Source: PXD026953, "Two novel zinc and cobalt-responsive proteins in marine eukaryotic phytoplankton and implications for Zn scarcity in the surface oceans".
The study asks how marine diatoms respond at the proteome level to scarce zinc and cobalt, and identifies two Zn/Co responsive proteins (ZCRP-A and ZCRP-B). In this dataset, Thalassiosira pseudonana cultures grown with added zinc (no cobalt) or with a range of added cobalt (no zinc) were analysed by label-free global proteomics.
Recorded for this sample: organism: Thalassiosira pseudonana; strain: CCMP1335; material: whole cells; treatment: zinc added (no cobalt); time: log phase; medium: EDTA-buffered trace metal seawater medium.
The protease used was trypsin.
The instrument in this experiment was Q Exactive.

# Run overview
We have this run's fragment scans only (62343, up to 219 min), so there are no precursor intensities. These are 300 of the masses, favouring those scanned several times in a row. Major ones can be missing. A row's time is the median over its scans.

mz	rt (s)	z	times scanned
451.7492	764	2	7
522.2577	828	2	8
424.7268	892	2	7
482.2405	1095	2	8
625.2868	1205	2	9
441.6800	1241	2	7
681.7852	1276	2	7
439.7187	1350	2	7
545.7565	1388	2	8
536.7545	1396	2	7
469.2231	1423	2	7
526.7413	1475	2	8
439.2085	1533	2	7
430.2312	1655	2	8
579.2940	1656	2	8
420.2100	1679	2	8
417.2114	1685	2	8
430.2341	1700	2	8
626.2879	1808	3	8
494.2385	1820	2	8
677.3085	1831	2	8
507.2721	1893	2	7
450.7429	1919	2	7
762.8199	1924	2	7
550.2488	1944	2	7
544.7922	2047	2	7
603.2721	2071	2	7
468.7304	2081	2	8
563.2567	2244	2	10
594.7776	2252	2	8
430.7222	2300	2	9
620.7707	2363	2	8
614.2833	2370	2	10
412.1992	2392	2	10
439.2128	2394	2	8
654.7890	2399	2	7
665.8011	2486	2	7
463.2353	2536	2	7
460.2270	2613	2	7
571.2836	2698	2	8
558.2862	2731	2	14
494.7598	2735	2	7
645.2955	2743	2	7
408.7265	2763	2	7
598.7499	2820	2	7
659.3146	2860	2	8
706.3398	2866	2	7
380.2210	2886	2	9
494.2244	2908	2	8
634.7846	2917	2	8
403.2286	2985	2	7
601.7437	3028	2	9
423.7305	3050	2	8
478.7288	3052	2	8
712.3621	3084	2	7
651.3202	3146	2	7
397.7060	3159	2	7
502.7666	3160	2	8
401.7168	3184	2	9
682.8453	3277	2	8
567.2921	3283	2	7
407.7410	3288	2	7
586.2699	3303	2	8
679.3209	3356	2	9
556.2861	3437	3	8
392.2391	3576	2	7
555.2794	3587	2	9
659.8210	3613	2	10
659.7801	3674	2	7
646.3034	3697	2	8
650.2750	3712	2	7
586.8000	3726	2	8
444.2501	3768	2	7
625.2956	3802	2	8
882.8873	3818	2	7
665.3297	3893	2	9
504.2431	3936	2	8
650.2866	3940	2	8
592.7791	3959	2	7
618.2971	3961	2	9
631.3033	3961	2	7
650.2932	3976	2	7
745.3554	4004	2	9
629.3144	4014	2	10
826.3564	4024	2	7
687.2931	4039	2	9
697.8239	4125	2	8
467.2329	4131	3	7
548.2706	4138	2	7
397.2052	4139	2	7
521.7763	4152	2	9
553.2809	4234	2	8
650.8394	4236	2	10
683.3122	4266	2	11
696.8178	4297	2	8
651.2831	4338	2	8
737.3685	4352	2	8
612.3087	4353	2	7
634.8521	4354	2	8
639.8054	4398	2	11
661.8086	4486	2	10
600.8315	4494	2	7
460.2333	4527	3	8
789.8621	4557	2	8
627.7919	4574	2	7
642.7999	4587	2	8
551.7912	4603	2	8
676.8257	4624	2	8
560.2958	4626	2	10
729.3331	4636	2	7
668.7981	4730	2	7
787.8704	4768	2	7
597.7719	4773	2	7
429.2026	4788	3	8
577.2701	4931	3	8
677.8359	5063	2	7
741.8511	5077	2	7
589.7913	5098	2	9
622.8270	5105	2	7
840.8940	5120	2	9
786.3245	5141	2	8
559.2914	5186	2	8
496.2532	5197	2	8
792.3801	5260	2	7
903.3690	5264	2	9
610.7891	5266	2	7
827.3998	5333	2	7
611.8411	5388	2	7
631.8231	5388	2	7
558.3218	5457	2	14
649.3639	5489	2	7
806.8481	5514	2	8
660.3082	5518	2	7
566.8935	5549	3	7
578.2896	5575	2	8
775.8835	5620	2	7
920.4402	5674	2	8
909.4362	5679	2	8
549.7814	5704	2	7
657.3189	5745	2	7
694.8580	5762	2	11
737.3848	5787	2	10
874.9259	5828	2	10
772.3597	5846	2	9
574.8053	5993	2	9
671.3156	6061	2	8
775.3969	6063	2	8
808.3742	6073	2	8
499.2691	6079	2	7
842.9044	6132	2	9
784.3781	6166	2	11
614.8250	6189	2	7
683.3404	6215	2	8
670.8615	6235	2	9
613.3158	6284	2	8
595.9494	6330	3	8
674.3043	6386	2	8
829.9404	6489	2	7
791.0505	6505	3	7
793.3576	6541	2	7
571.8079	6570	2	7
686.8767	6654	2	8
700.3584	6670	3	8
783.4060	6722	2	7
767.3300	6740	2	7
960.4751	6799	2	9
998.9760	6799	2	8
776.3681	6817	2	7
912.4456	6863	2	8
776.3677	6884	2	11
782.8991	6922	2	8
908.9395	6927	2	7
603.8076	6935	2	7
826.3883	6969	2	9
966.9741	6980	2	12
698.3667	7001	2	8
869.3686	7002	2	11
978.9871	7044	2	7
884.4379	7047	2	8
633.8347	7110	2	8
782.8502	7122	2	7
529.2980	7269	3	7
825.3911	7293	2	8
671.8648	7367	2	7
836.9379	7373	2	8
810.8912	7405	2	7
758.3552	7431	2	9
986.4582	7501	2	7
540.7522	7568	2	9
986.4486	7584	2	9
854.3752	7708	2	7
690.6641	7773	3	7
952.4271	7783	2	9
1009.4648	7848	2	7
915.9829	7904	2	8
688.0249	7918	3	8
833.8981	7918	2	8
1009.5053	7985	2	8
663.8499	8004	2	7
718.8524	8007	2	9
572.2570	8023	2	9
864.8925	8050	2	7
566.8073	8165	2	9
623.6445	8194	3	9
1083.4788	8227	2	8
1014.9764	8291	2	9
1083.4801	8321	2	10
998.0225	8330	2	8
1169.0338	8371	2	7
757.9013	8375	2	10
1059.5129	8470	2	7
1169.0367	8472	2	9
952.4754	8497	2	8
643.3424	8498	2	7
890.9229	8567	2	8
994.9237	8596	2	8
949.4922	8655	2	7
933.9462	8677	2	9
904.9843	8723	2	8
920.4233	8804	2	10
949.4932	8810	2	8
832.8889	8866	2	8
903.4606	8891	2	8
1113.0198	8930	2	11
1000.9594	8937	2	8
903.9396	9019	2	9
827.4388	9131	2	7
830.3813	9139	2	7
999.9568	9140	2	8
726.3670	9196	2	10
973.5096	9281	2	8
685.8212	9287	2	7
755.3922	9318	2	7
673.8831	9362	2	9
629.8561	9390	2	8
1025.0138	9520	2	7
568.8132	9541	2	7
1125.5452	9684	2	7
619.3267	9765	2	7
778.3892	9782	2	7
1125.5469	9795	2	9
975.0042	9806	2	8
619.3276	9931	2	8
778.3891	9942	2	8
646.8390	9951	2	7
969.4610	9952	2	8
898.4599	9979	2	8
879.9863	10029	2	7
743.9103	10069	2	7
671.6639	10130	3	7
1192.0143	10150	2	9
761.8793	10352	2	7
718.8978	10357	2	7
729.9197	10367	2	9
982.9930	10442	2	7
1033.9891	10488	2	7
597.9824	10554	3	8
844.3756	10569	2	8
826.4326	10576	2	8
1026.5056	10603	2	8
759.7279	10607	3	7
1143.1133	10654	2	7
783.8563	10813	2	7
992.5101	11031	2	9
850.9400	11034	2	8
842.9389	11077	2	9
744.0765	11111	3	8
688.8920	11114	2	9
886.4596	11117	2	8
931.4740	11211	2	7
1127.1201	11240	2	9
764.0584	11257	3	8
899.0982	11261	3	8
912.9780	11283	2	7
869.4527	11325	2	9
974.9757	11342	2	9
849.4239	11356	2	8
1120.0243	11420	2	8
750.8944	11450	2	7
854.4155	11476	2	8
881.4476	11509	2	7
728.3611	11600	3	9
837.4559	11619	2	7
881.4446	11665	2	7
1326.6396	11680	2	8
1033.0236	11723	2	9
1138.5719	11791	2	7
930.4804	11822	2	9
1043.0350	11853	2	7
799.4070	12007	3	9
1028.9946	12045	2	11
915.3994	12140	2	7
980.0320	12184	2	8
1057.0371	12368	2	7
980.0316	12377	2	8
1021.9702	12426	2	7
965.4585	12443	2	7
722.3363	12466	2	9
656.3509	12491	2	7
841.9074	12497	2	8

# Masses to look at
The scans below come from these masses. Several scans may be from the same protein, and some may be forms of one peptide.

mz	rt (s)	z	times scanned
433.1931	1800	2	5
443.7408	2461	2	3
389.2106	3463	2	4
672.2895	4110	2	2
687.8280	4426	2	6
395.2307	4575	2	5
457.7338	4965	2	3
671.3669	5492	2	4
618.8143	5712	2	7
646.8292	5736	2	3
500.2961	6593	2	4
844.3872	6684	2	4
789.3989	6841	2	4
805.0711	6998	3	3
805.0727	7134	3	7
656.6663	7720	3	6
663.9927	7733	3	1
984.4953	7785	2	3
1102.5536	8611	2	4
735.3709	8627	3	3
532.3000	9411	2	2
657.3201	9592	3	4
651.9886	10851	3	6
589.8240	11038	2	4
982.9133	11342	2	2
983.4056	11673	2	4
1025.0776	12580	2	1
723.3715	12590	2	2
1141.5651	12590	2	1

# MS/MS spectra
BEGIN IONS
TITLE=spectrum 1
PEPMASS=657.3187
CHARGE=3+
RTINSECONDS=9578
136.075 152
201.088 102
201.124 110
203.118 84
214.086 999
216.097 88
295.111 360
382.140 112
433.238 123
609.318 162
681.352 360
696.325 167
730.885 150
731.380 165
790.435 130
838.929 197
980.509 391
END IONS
Possible sequences: {"FM[+15.9949]SQPFHVAEVFTGTAGK": "highly likely"}
From: ATP synthase subunit beta (THAPS_41256, B5YP88, Thalassiosira pseudonana)
Assignments:
  295.111 b2
  382.140 b3
  433.238 y5
  681.352 y7
  730.885 y14^2
  731.380 y14^2+i
  980.509 y10

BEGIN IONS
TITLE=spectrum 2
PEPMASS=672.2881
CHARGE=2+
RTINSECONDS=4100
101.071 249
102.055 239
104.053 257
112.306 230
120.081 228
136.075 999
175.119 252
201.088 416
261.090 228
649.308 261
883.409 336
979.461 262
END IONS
Possible sequences: {"AEMEAYSQQMR": "highly likely"}
From: AAA+ ATPase domain-containing protein (THAPSDRAFT_21258, B8BU90, Thalassiosira pseudonana)
Assignments:
  101.071 imm Q
  102.055 imm E
  104.053 imm M
  136.075 imm Y
  175.119 y1
  201.088 b2
  261.090 internal EM
  649.308 y5
  883.409 y7

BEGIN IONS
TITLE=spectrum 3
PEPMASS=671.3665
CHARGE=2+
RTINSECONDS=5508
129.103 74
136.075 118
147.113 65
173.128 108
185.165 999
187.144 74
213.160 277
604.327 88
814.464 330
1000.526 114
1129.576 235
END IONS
Possible sequences: {"LVEDAPITIENK": "highly likely"}
From: Arsenite methyltransferase (THAPSDRAFT_7607, B8C702, Thalassiosira pseudonana)
Assignments:
  129.103 y1-H2O
  147.113 y1
  185.165 a2
  213.160 b2
  604.327 y5
  814.464 y7
  1000.526 y9
  1129.576 y10

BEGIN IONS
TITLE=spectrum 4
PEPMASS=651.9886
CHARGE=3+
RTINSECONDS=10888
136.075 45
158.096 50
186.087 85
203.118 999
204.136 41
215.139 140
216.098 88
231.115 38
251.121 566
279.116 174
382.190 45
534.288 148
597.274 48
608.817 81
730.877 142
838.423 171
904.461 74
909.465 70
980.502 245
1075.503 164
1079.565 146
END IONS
Against scan 1, the neutral mass is about 15.99 Da lighter. The peaks in common include scan 1's y10 and y14^2. Moved by the same mass: scan 1's b2 to 279.116.
Possible sequences: {"FMSQPFHVAEVFTGTAGK": "highly likely"}
From: ATP synthase subunit beta (THAPS_41256, B5YP88, Thalassiosira pseudonana)
Assignments:
  204.136 y2
  216.098 internal SQ
  251.121 a2
  279.116 b2
  382.190 internal PFH
  534.288 y6
  608.817 y12^2
  730.877 y14^2
  838.423 y16^2
  909.465 y9
  980.502 y10
  1079.565 y11

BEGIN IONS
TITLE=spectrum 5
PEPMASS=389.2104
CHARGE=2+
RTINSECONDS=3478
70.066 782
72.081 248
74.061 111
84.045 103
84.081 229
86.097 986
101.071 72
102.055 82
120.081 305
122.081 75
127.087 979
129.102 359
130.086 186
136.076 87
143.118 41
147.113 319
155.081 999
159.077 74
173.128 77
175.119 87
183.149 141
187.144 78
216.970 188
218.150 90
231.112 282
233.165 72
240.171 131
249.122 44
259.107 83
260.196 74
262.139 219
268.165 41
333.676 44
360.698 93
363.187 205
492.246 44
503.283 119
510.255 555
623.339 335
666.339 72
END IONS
Possible sequences: {"GPIFTDK": "almost certain"}
From: ATP synthase subunit beta (THAPS_41256, B5YP88, Thalassiosira pseudonana)
Assignments:
  70.066 imm P
  74.061 imm T
  84.081 imm K-NH3
  86.097 imm L/I
  120.081 imm F
  127.087 a2
  129.102 y1-H2O
  130.086 y1-NH3
  147.113 y1
  155.081 b2
  231.112 internal FT-H2O
  240.171 a3
  249.122 internal FT
  262.139 y2
  268.165 b3
  360.698 y6^2
  363.187 y3
  492.246 y4-H2O
  510.255 y4
  623.339 y5

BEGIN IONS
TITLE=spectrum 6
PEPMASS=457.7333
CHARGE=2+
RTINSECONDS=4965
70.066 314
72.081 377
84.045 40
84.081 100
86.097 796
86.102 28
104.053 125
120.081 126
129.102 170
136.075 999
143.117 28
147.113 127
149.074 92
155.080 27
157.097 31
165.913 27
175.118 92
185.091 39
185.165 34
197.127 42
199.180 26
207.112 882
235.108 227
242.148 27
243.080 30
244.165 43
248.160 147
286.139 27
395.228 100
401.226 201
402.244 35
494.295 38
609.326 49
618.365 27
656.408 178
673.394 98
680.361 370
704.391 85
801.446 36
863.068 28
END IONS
Possible sequences: {"AYADVFTK": "almost certain"}
From: glyceraldehyde-3-phosphate dehydrogenase (phosphorylating) (THAPSDRAFT_28239, B8C246, Thalassiosira pseudonana)
Assignments:
  72.081 imm V
  84.081 imm K-NH3
  120.081 imm F
  129.102 y1-H2O
  136.075 imm Y
  147.113 y1
  207.112 a2
  235.108 b2
  248.160 y2
  286.139 internal ADV
  395.228 y3
  494.295 y4
  609.326 y5
  680.361 y6

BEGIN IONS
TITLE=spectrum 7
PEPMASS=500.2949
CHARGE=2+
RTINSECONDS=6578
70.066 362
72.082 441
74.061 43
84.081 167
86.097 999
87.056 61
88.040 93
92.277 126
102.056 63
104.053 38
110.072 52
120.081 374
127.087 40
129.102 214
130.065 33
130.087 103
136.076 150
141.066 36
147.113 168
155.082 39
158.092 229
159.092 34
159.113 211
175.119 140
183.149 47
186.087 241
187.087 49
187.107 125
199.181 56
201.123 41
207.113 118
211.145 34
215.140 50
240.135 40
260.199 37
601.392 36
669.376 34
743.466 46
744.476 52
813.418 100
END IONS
Possible sequences: {"NAAAAIDLIK": "more likely than not"}
From: AAA+ ATPase domain-containing protein (THAPSDRAFT_21258, B8BU90, Thalassiosira pseudonana), if the peptide is right
Assignments:
  84.081 imm K-NH3
  86.097 imm L/I
  87.056 a1
  88.040 imm D
  129.102 y1-H2O
  130.087 y1-NH3
  147.113 y1
  158.092 a2
  186.087 b2
  260.199 y2
  601.392 y5
  743.466 y7

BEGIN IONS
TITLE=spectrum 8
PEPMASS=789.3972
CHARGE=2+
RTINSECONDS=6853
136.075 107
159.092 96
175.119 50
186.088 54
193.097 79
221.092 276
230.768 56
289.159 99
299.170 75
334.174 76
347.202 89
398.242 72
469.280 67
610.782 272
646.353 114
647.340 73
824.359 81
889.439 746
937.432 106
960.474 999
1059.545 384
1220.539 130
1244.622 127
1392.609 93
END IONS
Possible sequences: {"GYLGQVAGADVAEATR": "almost certain"}
From: glyceraldehyde-3-phosphate dehydrogenase (phosphorylating) (THAPSDRAFT_28239, B8C246, Thalassiosira pseudonana)
Assignments:
  136.075 imm Y
  175.119 y1
  186.088 internal GQ
  193.097 a2
  221.092 b2
  299.170 internal LGQ
  334.174 b3
  347.202 y3
  398.242 internal LGQV
  646.353 y6
  889.439 y9
  960.474 y10
  1059.545 y11
  1244.622 y13
Looks chimeric with: WGDPADLQDYEGGR, 2+, precursor 789.85. Ions: y3 289.159, y7 824.359, y8 937.432, y13 1392.609

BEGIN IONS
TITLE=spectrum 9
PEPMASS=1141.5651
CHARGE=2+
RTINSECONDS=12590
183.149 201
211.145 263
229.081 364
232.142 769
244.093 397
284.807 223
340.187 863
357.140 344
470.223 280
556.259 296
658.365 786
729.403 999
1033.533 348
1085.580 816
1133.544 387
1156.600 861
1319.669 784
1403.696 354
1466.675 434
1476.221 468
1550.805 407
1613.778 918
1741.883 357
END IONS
Possible sequences: {"TDPLELFM[+15.9949]YANEIAGANAIGR": "highly likely"}
From: Argininosuccinate synthase (ASSY, B5YLI4, Thalassiosira pseudonana)
Assignments:
  183.149 internal PL-CO
  211.145 internal PL
  232.142 y2
  244.093 internal NE
  340.187 internal PLE
  556.259 b5
  658.365 y7
  729.403 y8
  1033.533 y19^2
  1085.580 y11
  1156.600 y12
  1319.669 y13
  1613.778 y15

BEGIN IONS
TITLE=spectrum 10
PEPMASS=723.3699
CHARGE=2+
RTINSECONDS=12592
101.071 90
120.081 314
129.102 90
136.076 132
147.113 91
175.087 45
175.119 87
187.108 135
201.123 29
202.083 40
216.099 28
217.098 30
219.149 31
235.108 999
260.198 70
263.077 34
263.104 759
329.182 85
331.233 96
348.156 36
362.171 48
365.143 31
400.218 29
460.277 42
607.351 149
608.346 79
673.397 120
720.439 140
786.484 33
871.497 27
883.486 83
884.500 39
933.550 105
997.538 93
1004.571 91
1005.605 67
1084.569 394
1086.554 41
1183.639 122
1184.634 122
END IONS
Possible sequences: {"DFVSNYIFEALK": "almost certain"}
From: Argininosuccinate synthase (ASSY, B5YLI4, Thalassiosira pseudonana)
Assignments:
  120.081 imm F
  129.102 y1-H2O
  136.076 imm Y
  147.113 y1
  187.108 internal VS
  202.083 internal SN
  235.108 a2
  260.198 y2
  263.104 b2
  331.233 y3
  348.156 internal FEA
  362.171 b3
  365.143 internal SNY
  460.277 y4
  607.351 y5
  720.439 y6
  883.486 y7
  997.538 y8
  1084.569 y9
  1183.639 y10
  1184.634 y10+i

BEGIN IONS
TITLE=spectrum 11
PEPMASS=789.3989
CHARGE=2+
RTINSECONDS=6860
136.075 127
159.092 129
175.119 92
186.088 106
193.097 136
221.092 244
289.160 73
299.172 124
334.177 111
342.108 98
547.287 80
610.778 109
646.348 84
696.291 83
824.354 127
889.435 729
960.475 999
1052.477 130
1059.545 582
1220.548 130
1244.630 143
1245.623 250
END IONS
The same precursor as scan 8 and at about the same time. Shared peaks include that scan's b2, b3, y1, y6, y9, y10, y11 and y13.
Possible sequences: {"GYLGQVAGADVAEATR": "almost certain"}
From: glyceraldehyde-3-phosphate dehydrogenase (phosphorylating) (THAPSDRAFT_28239, B8C246, Thalassiosira pseudonana)
Assignments:
  136.075 imm Y
  175.119 y1
  186.088 internal GQ
  193.097 a2
  221.092 b2
  299.172 internal LGQ
  334.177 b3
  547.287 y5
  646.348 y6
  889.435 y9
  960.475 y10
  1059.545 y11
  1244.630 y13
Looks chimeric with: WGDPADLQDYEGGR, 2+, precursor 789.85. Ions: y3 289.160, y6 696.291, y7 824.354, y11 1220.548

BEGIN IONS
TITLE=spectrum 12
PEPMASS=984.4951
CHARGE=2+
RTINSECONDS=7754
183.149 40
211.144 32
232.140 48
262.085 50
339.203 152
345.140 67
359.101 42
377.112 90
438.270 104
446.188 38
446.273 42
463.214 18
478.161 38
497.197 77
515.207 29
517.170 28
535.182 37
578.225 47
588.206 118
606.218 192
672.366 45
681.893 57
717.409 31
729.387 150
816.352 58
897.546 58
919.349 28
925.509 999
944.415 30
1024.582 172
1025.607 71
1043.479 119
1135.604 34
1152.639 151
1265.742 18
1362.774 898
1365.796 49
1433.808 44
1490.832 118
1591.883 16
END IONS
Possible sequences: {"C[+57.0215]TDTGAPIQVPVGPETLGR": "almost certain"}
From: ATP synthase subunit beta (THAPS_41256, B5YP88, Thalassiosira pseudonana)
Assignments:
  183.149 internal PI-CO
  211.144 internal PI
  232.140 y2
  262.085 b2
  339.203 internal PIQ
  345.140 internal DTGA
  359.101 b3-H2O
  377.112 b3
  438.270 internal PIQV
  446.273 y4
  478.161 b4
  517.170 b5-H2O
  535.182 b5
  578.225 a6
  588.206 b6-H2O
  606.218 b6
  672.366 y6
  681.893 y13^2
  717.409 y14^2
  729.387 y7
  816.352 b8
  925.509 y9
  944.415 b9
  1024.582 y10
  1043.479 b10
  1135.604 y11-NH3
  1152.639 y11
  1362.774 y13
  1433.808 y14
  1490.832 y15
  1591.883 y16

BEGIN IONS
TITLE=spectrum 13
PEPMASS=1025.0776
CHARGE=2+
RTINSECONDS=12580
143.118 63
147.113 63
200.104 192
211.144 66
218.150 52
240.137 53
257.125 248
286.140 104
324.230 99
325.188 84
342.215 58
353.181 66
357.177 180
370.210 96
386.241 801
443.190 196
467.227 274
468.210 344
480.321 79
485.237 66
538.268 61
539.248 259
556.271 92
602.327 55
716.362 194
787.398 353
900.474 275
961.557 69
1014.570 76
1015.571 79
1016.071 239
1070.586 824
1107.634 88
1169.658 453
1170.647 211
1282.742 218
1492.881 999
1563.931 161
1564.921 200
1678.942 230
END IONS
Possible sequences: {"QAGIDAPLLVGLLANTDPAAK as its M+1 isotope": "almost certain"}
From: Methylenetetrahydrofolate dehydrogenase (THAPSDRAFT_27550, B8BYF8, Thalassiosira pseudonana)
Assignments:
  147.113 y1
  200.104 b2
  211.144 internal PL
  218.150 y2
  240.137 internal PAA
  257.125 b3
  286.140 internal GID
  324.230 internal PLL
  342.215 a4
  353.181 b4-NH3
  357.177 internal AGID
  370.210 b4
  386.241 y4
  467.227 b5-H2O
  468.210 b5-NH3
  480.321 internal PLLVG
  485.237 b5
  538.268 b6-H2O
  539.248 b6-NH3
  556.271 b6
  716.362 y7
  787.398 y8
  900.474 y9
  1015.571 precursor-H2O^2
  1016.071 precursor-NH3^2
  1070.586 y11
  1169.658 y12
  1282.742 y13
  1492.881 y15
  1678.942 y17

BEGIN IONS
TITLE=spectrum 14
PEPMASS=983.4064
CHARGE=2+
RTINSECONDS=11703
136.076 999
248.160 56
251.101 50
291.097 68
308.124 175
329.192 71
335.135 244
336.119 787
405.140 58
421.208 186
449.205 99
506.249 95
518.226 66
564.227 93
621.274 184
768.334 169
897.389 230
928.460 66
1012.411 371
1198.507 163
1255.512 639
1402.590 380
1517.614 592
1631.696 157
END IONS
Possible sequences: {"N[+0.9840]GYIDFGWDEFDEETK": "highly likely"}
From: Fucoxanthin chlorophyll a/c protein 8 (Lhcf8, B8C261, Thalassiosira pseudonana)
Assignments:
  136.076 imm Y
  248.160 y2
  308.124 a3
  336.119 b3
  421.208 a4
  449.205 b4
  506.249 y4
  564.227 b5
  621.274 y5
  768.334 b7
  897.389 y7
  1012.411 y8
  1198.507 y9
  1255.512 y10
  1402.590 y11
  1517.614 y12

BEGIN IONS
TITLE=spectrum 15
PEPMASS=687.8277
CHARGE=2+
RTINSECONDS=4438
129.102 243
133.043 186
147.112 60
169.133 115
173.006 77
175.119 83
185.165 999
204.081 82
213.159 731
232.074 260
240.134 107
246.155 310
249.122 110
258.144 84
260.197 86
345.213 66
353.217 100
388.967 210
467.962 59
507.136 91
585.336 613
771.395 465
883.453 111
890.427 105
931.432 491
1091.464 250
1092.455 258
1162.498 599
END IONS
Possible sequences: {"VIAC[+57.0215]C[+57.0215]GEPLEAR": "almost certain"}
From: glyceraldehyde-3-phosphate dehydrogenase (phosphorylating) (THAPSDRAFT_28239, B8C246, Thalassiosira pseudonana)
Assignments:
  133.043 imm C(cam)
  175.119 y1
  185.165 a2
  204.081 internal AC[+57.0215]-CO
  213.159 b2
  232.074 internal AC[+57.0215]
  246.155 y2
  507.136 internal C[+57.0215]C[+57.0215]GE
  585.336 y5
  771.395 y7
  931.432 y8
  1091.464 y9
  1162.498 y10

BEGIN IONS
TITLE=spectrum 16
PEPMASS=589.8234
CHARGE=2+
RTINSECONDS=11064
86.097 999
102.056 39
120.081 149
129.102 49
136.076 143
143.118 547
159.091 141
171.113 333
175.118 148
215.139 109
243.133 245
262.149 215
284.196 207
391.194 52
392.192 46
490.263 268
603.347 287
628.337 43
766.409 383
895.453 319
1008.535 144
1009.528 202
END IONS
Possible sequences: no peptide assigned

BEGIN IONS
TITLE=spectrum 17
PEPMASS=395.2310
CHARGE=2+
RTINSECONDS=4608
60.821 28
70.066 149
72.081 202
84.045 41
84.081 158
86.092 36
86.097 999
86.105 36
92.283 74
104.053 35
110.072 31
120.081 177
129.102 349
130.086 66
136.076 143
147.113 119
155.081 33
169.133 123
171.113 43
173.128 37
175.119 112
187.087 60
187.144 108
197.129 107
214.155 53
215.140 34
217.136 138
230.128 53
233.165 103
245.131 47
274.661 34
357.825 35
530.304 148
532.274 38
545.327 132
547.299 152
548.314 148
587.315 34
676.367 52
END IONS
Possible sequences: no peptide assigned

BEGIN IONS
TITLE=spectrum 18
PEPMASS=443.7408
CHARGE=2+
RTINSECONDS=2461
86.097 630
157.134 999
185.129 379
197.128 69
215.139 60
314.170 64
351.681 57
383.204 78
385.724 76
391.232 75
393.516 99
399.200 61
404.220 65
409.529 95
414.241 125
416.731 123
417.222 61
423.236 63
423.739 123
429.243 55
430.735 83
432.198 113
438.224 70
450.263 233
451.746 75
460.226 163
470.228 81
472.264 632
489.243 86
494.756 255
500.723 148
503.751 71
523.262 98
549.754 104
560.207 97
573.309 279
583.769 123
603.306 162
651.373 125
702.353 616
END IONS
Possible sequences: {"AIELNNGR": "highly likely"}
From: Fucoxanthin chlorophyll a/c protein 8 (Lhcf8, B8C261, Thalassiosira pseudonana)
Assignments:
  86.097 imm L/I
  157.134 a2
  185.129 b2
  314.170 b3
  351.681 y6^2
  399.200 internal LNNG
  460.226 y4
  573.309 y5
  702.353 y6

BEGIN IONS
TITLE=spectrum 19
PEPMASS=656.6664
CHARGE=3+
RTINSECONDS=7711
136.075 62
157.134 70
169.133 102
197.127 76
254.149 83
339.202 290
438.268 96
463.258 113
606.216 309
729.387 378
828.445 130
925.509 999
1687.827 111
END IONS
Same neutral mass as scan 12, in a different charge state. The peaks in common include that scan's b6, y7 and y9.
Possible sequences: {"C[+57.0215]TDTGAPIQVPVGPETLGR": "about even"}
From: ATP synthase subunit beta (THAPS_41256, B5YP88, Thalassiosira pseudonana), if the peptide is right
Assignments:
  169.133 internal VP-CO
  197.127 internal VP
  254.149 internal PVG
  339.202 internal PIQ
  438.268 internal PIQV
  463.258 y9^2
  606.216 b6
  729.387 y7
  925.509 y9

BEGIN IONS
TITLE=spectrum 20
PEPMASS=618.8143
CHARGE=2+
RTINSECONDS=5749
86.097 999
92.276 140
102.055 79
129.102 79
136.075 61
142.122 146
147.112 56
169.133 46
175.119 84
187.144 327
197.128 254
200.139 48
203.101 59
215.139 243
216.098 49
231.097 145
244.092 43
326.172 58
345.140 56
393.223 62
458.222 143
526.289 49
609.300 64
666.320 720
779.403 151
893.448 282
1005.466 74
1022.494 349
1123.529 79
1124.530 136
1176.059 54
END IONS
Possible sequences: {"ITENLGSEFAR": "almost certain"}
From: Argininosuccinate synthase (ASSY, B5YLI4, Thalassiosira pseudonana)
Assignments:
  86.097 imm L/I
  102.055 imm E
  175.119 y1
  187.144 a2
  197.128 b2-H2O
  203.101 internal TE-CO
  215.139 b2
  216.098 internal EN-CO
  231.097 internal TE
  244.092 internal EN
  326.172 b3-H2O
  345.140 internal TEN
  393.223 y3
  458.222 b4
  609.300 y5
  666.320 y6
  779.403 y7
  893.448 y8
  1005.466 y9-NH3
  1022.494 y9
  1123.529 y10

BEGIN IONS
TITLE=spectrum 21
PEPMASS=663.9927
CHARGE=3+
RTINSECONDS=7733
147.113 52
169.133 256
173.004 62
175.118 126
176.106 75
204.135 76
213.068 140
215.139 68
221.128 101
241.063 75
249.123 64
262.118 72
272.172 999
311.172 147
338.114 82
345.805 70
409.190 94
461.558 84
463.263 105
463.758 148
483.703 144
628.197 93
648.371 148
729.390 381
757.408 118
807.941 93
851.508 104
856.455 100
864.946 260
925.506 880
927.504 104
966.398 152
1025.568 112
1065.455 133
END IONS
Possible sequences: {"C[+57.0215]TDTGAPIQVPVGPETLGR with a sodium ion in place of a proton (+21.982 Da) (unlocalised)": "about even"}
From: ATP synthase subunit beta (THAPS_41256, B5YP88, Thalassiosira pseudonana), if the peptide is right
Assignments:
  175.118 y1
  463.263 y9^2
  628.197 b6
  729.390 y7
  864.946 y17^2
  925.506 y9
  966.398 b9
  1065.455 b10

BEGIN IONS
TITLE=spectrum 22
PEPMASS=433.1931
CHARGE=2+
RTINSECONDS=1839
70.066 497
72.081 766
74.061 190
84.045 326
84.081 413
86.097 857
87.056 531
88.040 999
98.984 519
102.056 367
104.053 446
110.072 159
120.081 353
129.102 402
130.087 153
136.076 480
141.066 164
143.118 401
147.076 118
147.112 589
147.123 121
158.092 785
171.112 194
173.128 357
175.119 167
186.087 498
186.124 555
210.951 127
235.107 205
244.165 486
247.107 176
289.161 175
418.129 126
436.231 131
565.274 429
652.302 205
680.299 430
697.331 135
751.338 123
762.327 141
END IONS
Possible sequences: {"NADEFNR": "almost certain"}
From: Uncharacterized protein (THAPSDRAFT_38449, B8CEX2, Thalassiosira pseudonana)
Assignments:
  84.045 imm E-H2O
  87.056 a1
  88.040 imm D
  102.056 imm E
  120.081 imm F
  158.092 a2
  175.119 y1
  186.087 b2
  289.161 y2
  436.231 y3
  565.274 y4
  680.299 y5
  751.338 y6

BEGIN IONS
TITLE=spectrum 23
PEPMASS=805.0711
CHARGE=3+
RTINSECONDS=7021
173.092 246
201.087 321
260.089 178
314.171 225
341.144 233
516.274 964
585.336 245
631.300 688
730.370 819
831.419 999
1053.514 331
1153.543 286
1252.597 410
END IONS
Possible sequences: {"EALMTTVHAVTATQQTVDGPSQK": "highly likely"}
From: glyceraldehyde-3-phosphate dehydrogenase (phosphorylating) (THAPSDRAFT_28239, B8C246, Thalassiosira pseudonana)
Assignments:
  173.092 a2
  201.087 b2
  314.171 b3
  516.274 y5
  631.300 y6
  730.370 y7
  831.419 y8

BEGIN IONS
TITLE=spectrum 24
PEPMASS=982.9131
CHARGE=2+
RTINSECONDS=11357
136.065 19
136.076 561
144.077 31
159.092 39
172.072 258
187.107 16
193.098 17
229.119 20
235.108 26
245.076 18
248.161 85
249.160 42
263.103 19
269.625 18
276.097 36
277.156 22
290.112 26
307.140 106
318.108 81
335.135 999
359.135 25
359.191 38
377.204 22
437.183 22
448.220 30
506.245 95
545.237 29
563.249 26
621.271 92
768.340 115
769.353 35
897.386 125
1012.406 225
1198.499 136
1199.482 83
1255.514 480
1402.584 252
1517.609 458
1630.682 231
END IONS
Compared with scan 14, the neutral mass is about 0.99 Da lighter. The peaks in common include that scan's y4, y5, y7, y8, y9, y10, y11 and y12. Moved by the same mass: that scan's b3 to 335.135, b4 to 448.220, b5 to 563.249.
Possible sequences: {"NGYIDFGWDEFDEETK": "almost certain"}
From: Fucoxanthin chlorophyll a/c protein 8 (Lhcf8, B8C261, Thalassiosira pseudonana)
Assignments:
  136.076 imm Y
  144.077 a2
  159.092 imm W
  172.072 b2
  229.119 internal ID
  235.108 internal DF-CO
  245.076 internal DE
  248.161 y2
  249.160 internal YI-CO
  263.103 internal DF
  277.156 internal YI
  307.140 a3
  318.108 b3-NH3
  335.135 b3
  359.135 internal GWD
  359.191 y3-H2O
  377.204 y3
  448.220 b4
  506.245 y4
  545.237 b5-H2O
  563.249 b5
  621.271 y5
  768.340 y6
  897.386 y7
  1012.406 y8
  1198.499 y9
  1255.514 y10
  1402.584 y11
  1517.609 y12
  1630.682 y13

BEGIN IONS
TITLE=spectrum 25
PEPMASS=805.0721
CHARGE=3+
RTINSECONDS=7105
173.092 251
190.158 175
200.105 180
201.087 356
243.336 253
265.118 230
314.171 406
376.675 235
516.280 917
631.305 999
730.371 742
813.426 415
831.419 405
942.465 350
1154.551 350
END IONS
Same precursor as scan 23. Recurring here: scan 23's b2, b3, y5, y6, y7 and y8.
Possible sequences: {"EALMTTVHAVTATQQTVDGPSQK": "highly likely"}
From: glyceraldehyde-3-phosphate dehydrogenase (phosphorylating) (THAPSDRAFT_28239, B8C246, Thalassiosira pseudonana)
Assignments:
  173.092 a2
  201.087 b2
  314.171 b3
  516.280 y5
  631.305 y6
  730.371 y7
  831.419 y8

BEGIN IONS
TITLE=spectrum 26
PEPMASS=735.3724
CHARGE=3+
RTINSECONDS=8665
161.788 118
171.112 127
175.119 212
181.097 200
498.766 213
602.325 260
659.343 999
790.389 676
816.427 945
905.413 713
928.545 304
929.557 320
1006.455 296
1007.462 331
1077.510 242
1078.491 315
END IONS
Possible sequences: {"IPSAVGYQPTLATDMGGLQER": "highly likely"}
From: ATP synthase subunit beta (THAPS_41256, B5YP88, Thalassiosira pseudonana)
Assignments:
  171.112 internal AV
  175.119 y1
  602.325 y5
  659.343 y6
  790.389 y7
  816.427 b8
  905.413 y8
  1006.455 y9
  1007.462 y9+i
  1077.510 y10

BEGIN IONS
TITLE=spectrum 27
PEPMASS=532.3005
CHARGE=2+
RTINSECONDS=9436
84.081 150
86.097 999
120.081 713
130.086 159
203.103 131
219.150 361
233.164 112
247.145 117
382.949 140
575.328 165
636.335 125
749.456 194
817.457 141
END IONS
Possible sequences: {"VFEIGPVFR": "about even"}
From: aspartate--tRNA ligase (THAPS_6988, B5YN18, Thalassiosira pseudonana), if the peptide is right
Assignments:
  86.097 imm L/I
  120.081 imm F
  219.150 a2
  247.145 b2
  575.328 y5
  817.457 y7

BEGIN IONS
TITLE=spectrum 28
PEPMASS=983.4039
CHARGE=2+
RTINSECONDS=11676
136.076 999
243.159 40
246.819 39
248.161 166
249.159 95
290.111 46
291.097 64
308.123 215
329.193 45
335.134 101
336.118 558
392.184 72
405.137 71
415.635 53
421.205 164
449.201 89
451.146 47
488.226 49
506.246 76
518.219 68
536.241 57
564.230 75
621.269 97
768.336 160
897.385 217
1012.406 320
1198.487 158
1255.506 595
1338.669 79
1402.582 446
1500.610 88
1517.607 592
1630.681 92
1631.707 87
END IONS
The same precursor as scan 14 and at about the same time. Recurring here: that scan's y2, y4, y5, y7, y8, y10, y11 and y12.
Possible sequences: {"N[+0.9840]GYIDFGWDEFDEETK": "highly likely"}
From: Fucoxanthin chlorophyll a/c protein 8 (Lhcf8, B8C261, Thalassiosira pseudonana)
Assignments:
  136.076 imm Y
  248.161 y2
  308.123 a3
  336.118 b3
  392.184 internal YID
  421.205 a4
  449.201 b4
  488.226 y4-H2O
  506.246 y4
  564.230 b5
  621.269 y5
  768.336 y6
  897.385 y7
  1012.406 y8
  1198.487 b10
  1255.506 y10
  1402.582 y11
  1517.607 y12
  1630.681 y13

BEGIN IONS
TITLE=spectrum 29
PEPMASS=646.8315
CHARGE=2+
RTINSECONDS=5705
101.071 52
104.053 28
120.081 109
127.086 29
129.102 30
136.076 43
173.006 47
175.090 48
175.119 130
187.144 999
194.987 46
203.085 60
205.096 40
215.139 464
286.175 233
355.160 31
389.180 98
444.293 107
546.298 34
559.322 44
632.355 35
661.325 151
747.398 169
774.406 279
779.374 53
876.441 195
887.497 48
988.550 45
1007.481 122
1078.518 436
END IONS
Possible sequences: {"TIAMESTDGLVR": "almost certain"}
From: ATP synthase subunit beta (THAPS_41256, B5YP88, Thalassiosira pseudonana)
Assignments:
  104.053 imm M
  175.090 internal AM-CO
  175.119 y1
  187.144 a2
  203.085 internal AM
  215.139 b2
  286.175 b3
  444.293 y4
  559.322 y5
  747.398 y7
  876.441 y8
  1007.481 y9
  1078.518 y10

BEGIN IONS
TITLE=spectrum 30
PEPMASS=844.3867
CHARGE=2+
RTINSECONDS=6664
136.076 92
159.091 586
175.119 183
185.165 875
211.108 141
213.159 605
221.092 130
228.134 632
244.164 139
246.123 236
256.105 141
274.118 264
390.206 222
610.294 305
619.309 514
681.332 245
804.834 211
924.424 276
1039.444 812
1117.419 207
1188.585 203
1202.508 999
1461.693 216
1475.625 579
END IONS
Possible sequences: {"LVSWYDNEAGYSQR": "almost certain"}
From: glyceraldehyde-3-phosphate dehydrogenase (phosphorylating) (THAPSDRAFT_28239, B8C246, Thalassiosira pseudonana)
Assignments:
  136.076 imm Y
  159.091 imm W
  175.119 y1
  185.165 a2
  213.159 b2
  221.092 internal GY
  246.123 internal SW-CO
  274.118 internal SW
  390.206 y3
  610.294 y5
  681.332 y6
  924.424 y8
  1039.444 y9
  1202.508 y10
  1475.625 y12

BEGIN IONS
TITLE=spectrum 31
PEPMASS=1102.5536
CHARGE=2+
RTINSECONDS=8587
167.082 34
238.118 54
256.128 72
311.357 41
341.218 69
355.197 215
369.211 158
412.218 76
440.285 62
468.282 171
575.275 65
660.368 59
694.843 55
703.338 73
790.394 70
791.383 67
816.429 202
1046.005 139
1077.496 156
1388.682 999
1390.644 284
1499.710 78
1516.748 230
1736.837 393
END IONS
Same neutral mass as scan 26, in a different charge state. Shared peaks include scan 26's b8, y7 and y10.
Possible sequences: {"IPSAVGYQPTLATDMGGLQER": "highly likely"}
From: ATP synthase subunit beta (THAPS_41256, B5YP88, Thalassiosira pseudonana)
Assignments:
  238.118 internal PSA-H2O
  256.128 internal PSA
  341.218 a4
  355.197 internal PSAV
  369.211 b4
  412.218 internal PSAVG
  440.285 a5
  468.282 b5
  694.843 y13^2
  790.394 y7
  816.429 b8
  1046.005 y20^2
  1077.496 y10
  1388.682 y13
  1499.710 y14-NH3
  1516.748 y14
  1736.837 y16

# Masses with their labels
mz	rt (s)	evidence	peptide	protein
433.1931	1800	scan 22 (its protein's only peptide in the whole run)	NADEFNR	Uncharacterized protein (B8CEX2) (rests on one peptide)
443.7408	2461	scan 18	AIELNNGR	Lhcf8
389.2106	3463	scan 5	GPIFTDK	ATP synthase subunit beta (B5YP88)
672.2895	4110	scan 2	AEMEAYSQQMR	AAA+ ATPase domain-containing protein (B8BU90)
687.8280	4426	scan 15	VIAC[+57.0215]C[+57.0215]GEPLEAR	glyceraldehyde-3-phosphate dehydrogenase (phosphorylating) (B8C246)
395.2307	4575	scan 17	unassigned	-
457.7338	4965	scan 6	AYADVFTK	glyceraldehyde-3-phosphate dehydrogenase (phosphorylating) (B8C246)
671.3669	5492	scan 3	LVEDAPITIENK	Arsenite methyltransferase (B8C702)
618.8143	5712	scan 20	ITENLGSEFAR	ASSY
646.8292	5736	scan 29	TIAMESTDGLVR	ATP synthase subunit beta (B5YP88)
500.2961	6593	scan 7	NAAAAIDLIK (uncertain)	AAA+ ATPase domain-containing protein (B8BU90), if the peptide is right
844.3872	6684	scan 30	LVSWYDNEAGYSQR	glyceraldehyde-3-phosphate dehydrogenase (phosphorylating) (B8C246)
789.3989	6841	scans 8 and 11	GYLGQVAGADVAEATR	glyceraldehyde-3-phosphate dehydrogenase (phosphorylating) (B8C246)
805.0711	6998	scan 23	EALMTTVHAVTATQQTVDGPSQK	glyceraldehyde-3-phosphate dehydrogenase (phosphorylating) (B8C246)
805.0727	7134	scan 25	EALMTTVHAVTATQQTVDGPSQK	glyceraldehyde-3-phosphate dehydrogenase (phosphorylating) (B8C246)
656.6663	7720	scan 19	C[+57.0215]TDTGAPIQVPVGPETLGR (uncertain)	ATP synthase subunit beta (B5YP88), if the peptide is right
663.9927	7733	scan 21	C[+57.0215]TDTGAPIQVPVGPETLGR and a sodium ion in place of a proton (+21.982 Da), position not fixed by the fragments (only a guess)	ATP synthase subunit beta (B5YP88), if the peptide is right
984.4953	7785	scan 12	C[+57.0215]TDTGAPIQVPVGPETLGR	ATP synthase subunit beta (B5YP88)
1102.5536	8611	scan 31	IPSAVGYQPTLATDMGGLQER	ATP synthase subunit beta (B5YP88)
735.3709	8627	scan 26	IPSAVGYQPTLATDMGGLQER	ATP synthase subunit beta (B5YP88)
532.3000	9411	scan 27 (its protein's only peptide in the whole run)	VFEIGPVFR (uncertain)	aspartate--tRNA ligase (B5YN18), if the peptide is right (rests on one peptide)
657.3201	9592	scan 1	FM[+15.9949]SQPFHVAEVFTGTAGK	ATP synthase subunit beta (B5YP88)
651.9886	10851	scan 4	FMSQPFHVAEVFTGTAGK	ATP synthase subunit beta (B5YP88)
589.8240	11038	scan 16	unassigned	-
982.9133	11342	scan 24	NGYIDFGWDEFDEETK	Lhcf8
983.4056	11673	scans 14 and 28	N[+0.9840]GYIDFGWDEFDEETK	Lhcf8
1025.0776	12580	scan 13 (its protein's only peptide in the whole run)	QAGIDAPLLVGLLANTDPAAK as its M+1 isotope	Methylenetetrahydrofolate dehydrogenase (B8BYF8) (rests on one peptide)
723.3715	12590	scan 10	DFVSNYIFEALK	ASSY
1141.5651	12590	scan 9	TDPLELFM[+15.9949]YANEIAGANAIGR	ASSY

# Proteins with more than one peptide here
- Scans 1, 4, 5, 12, 26, 29 and 31: 5 peptides of ATP synthase subunit beta (THAPS_41256, B5YP88, Thalassiosira pseudonana). These scans cover residues 76-87, 91-109, 122-128, 300-320 and 438-455 of its 500 residues. Scans 19 and 21 may belong here too.
- Scans 6, 8, 11, 15, 23, 25 and 30: 5 peptides of glyceraldehyde-3-phosphate dehydrogenase (phosphorylating) (THAPSDRAFT_28239, B8C246, Thalassiosira pseudonana). These scans cover residues 148-159, 174-181, 217-232, 452-474 and 590-603 of its 615 residues.
- Scans 9, 10 and 20: 3 peptides of Argininosuccinate synthase (ASSY, B5YLI4, Thalassiosira pseudonana). These scans cover residues 70-81, 246-266 and 310-320 of its 418 residues.
- Scans 14, 18, 24 and 28: 2 peptides of Fucoxanthin chlorophyll a/c protein 8 (Lhcf8, B8C261, Thalassiosira pseudonana). These scans cover residues 199-214 and 219-226 of its 257 residues.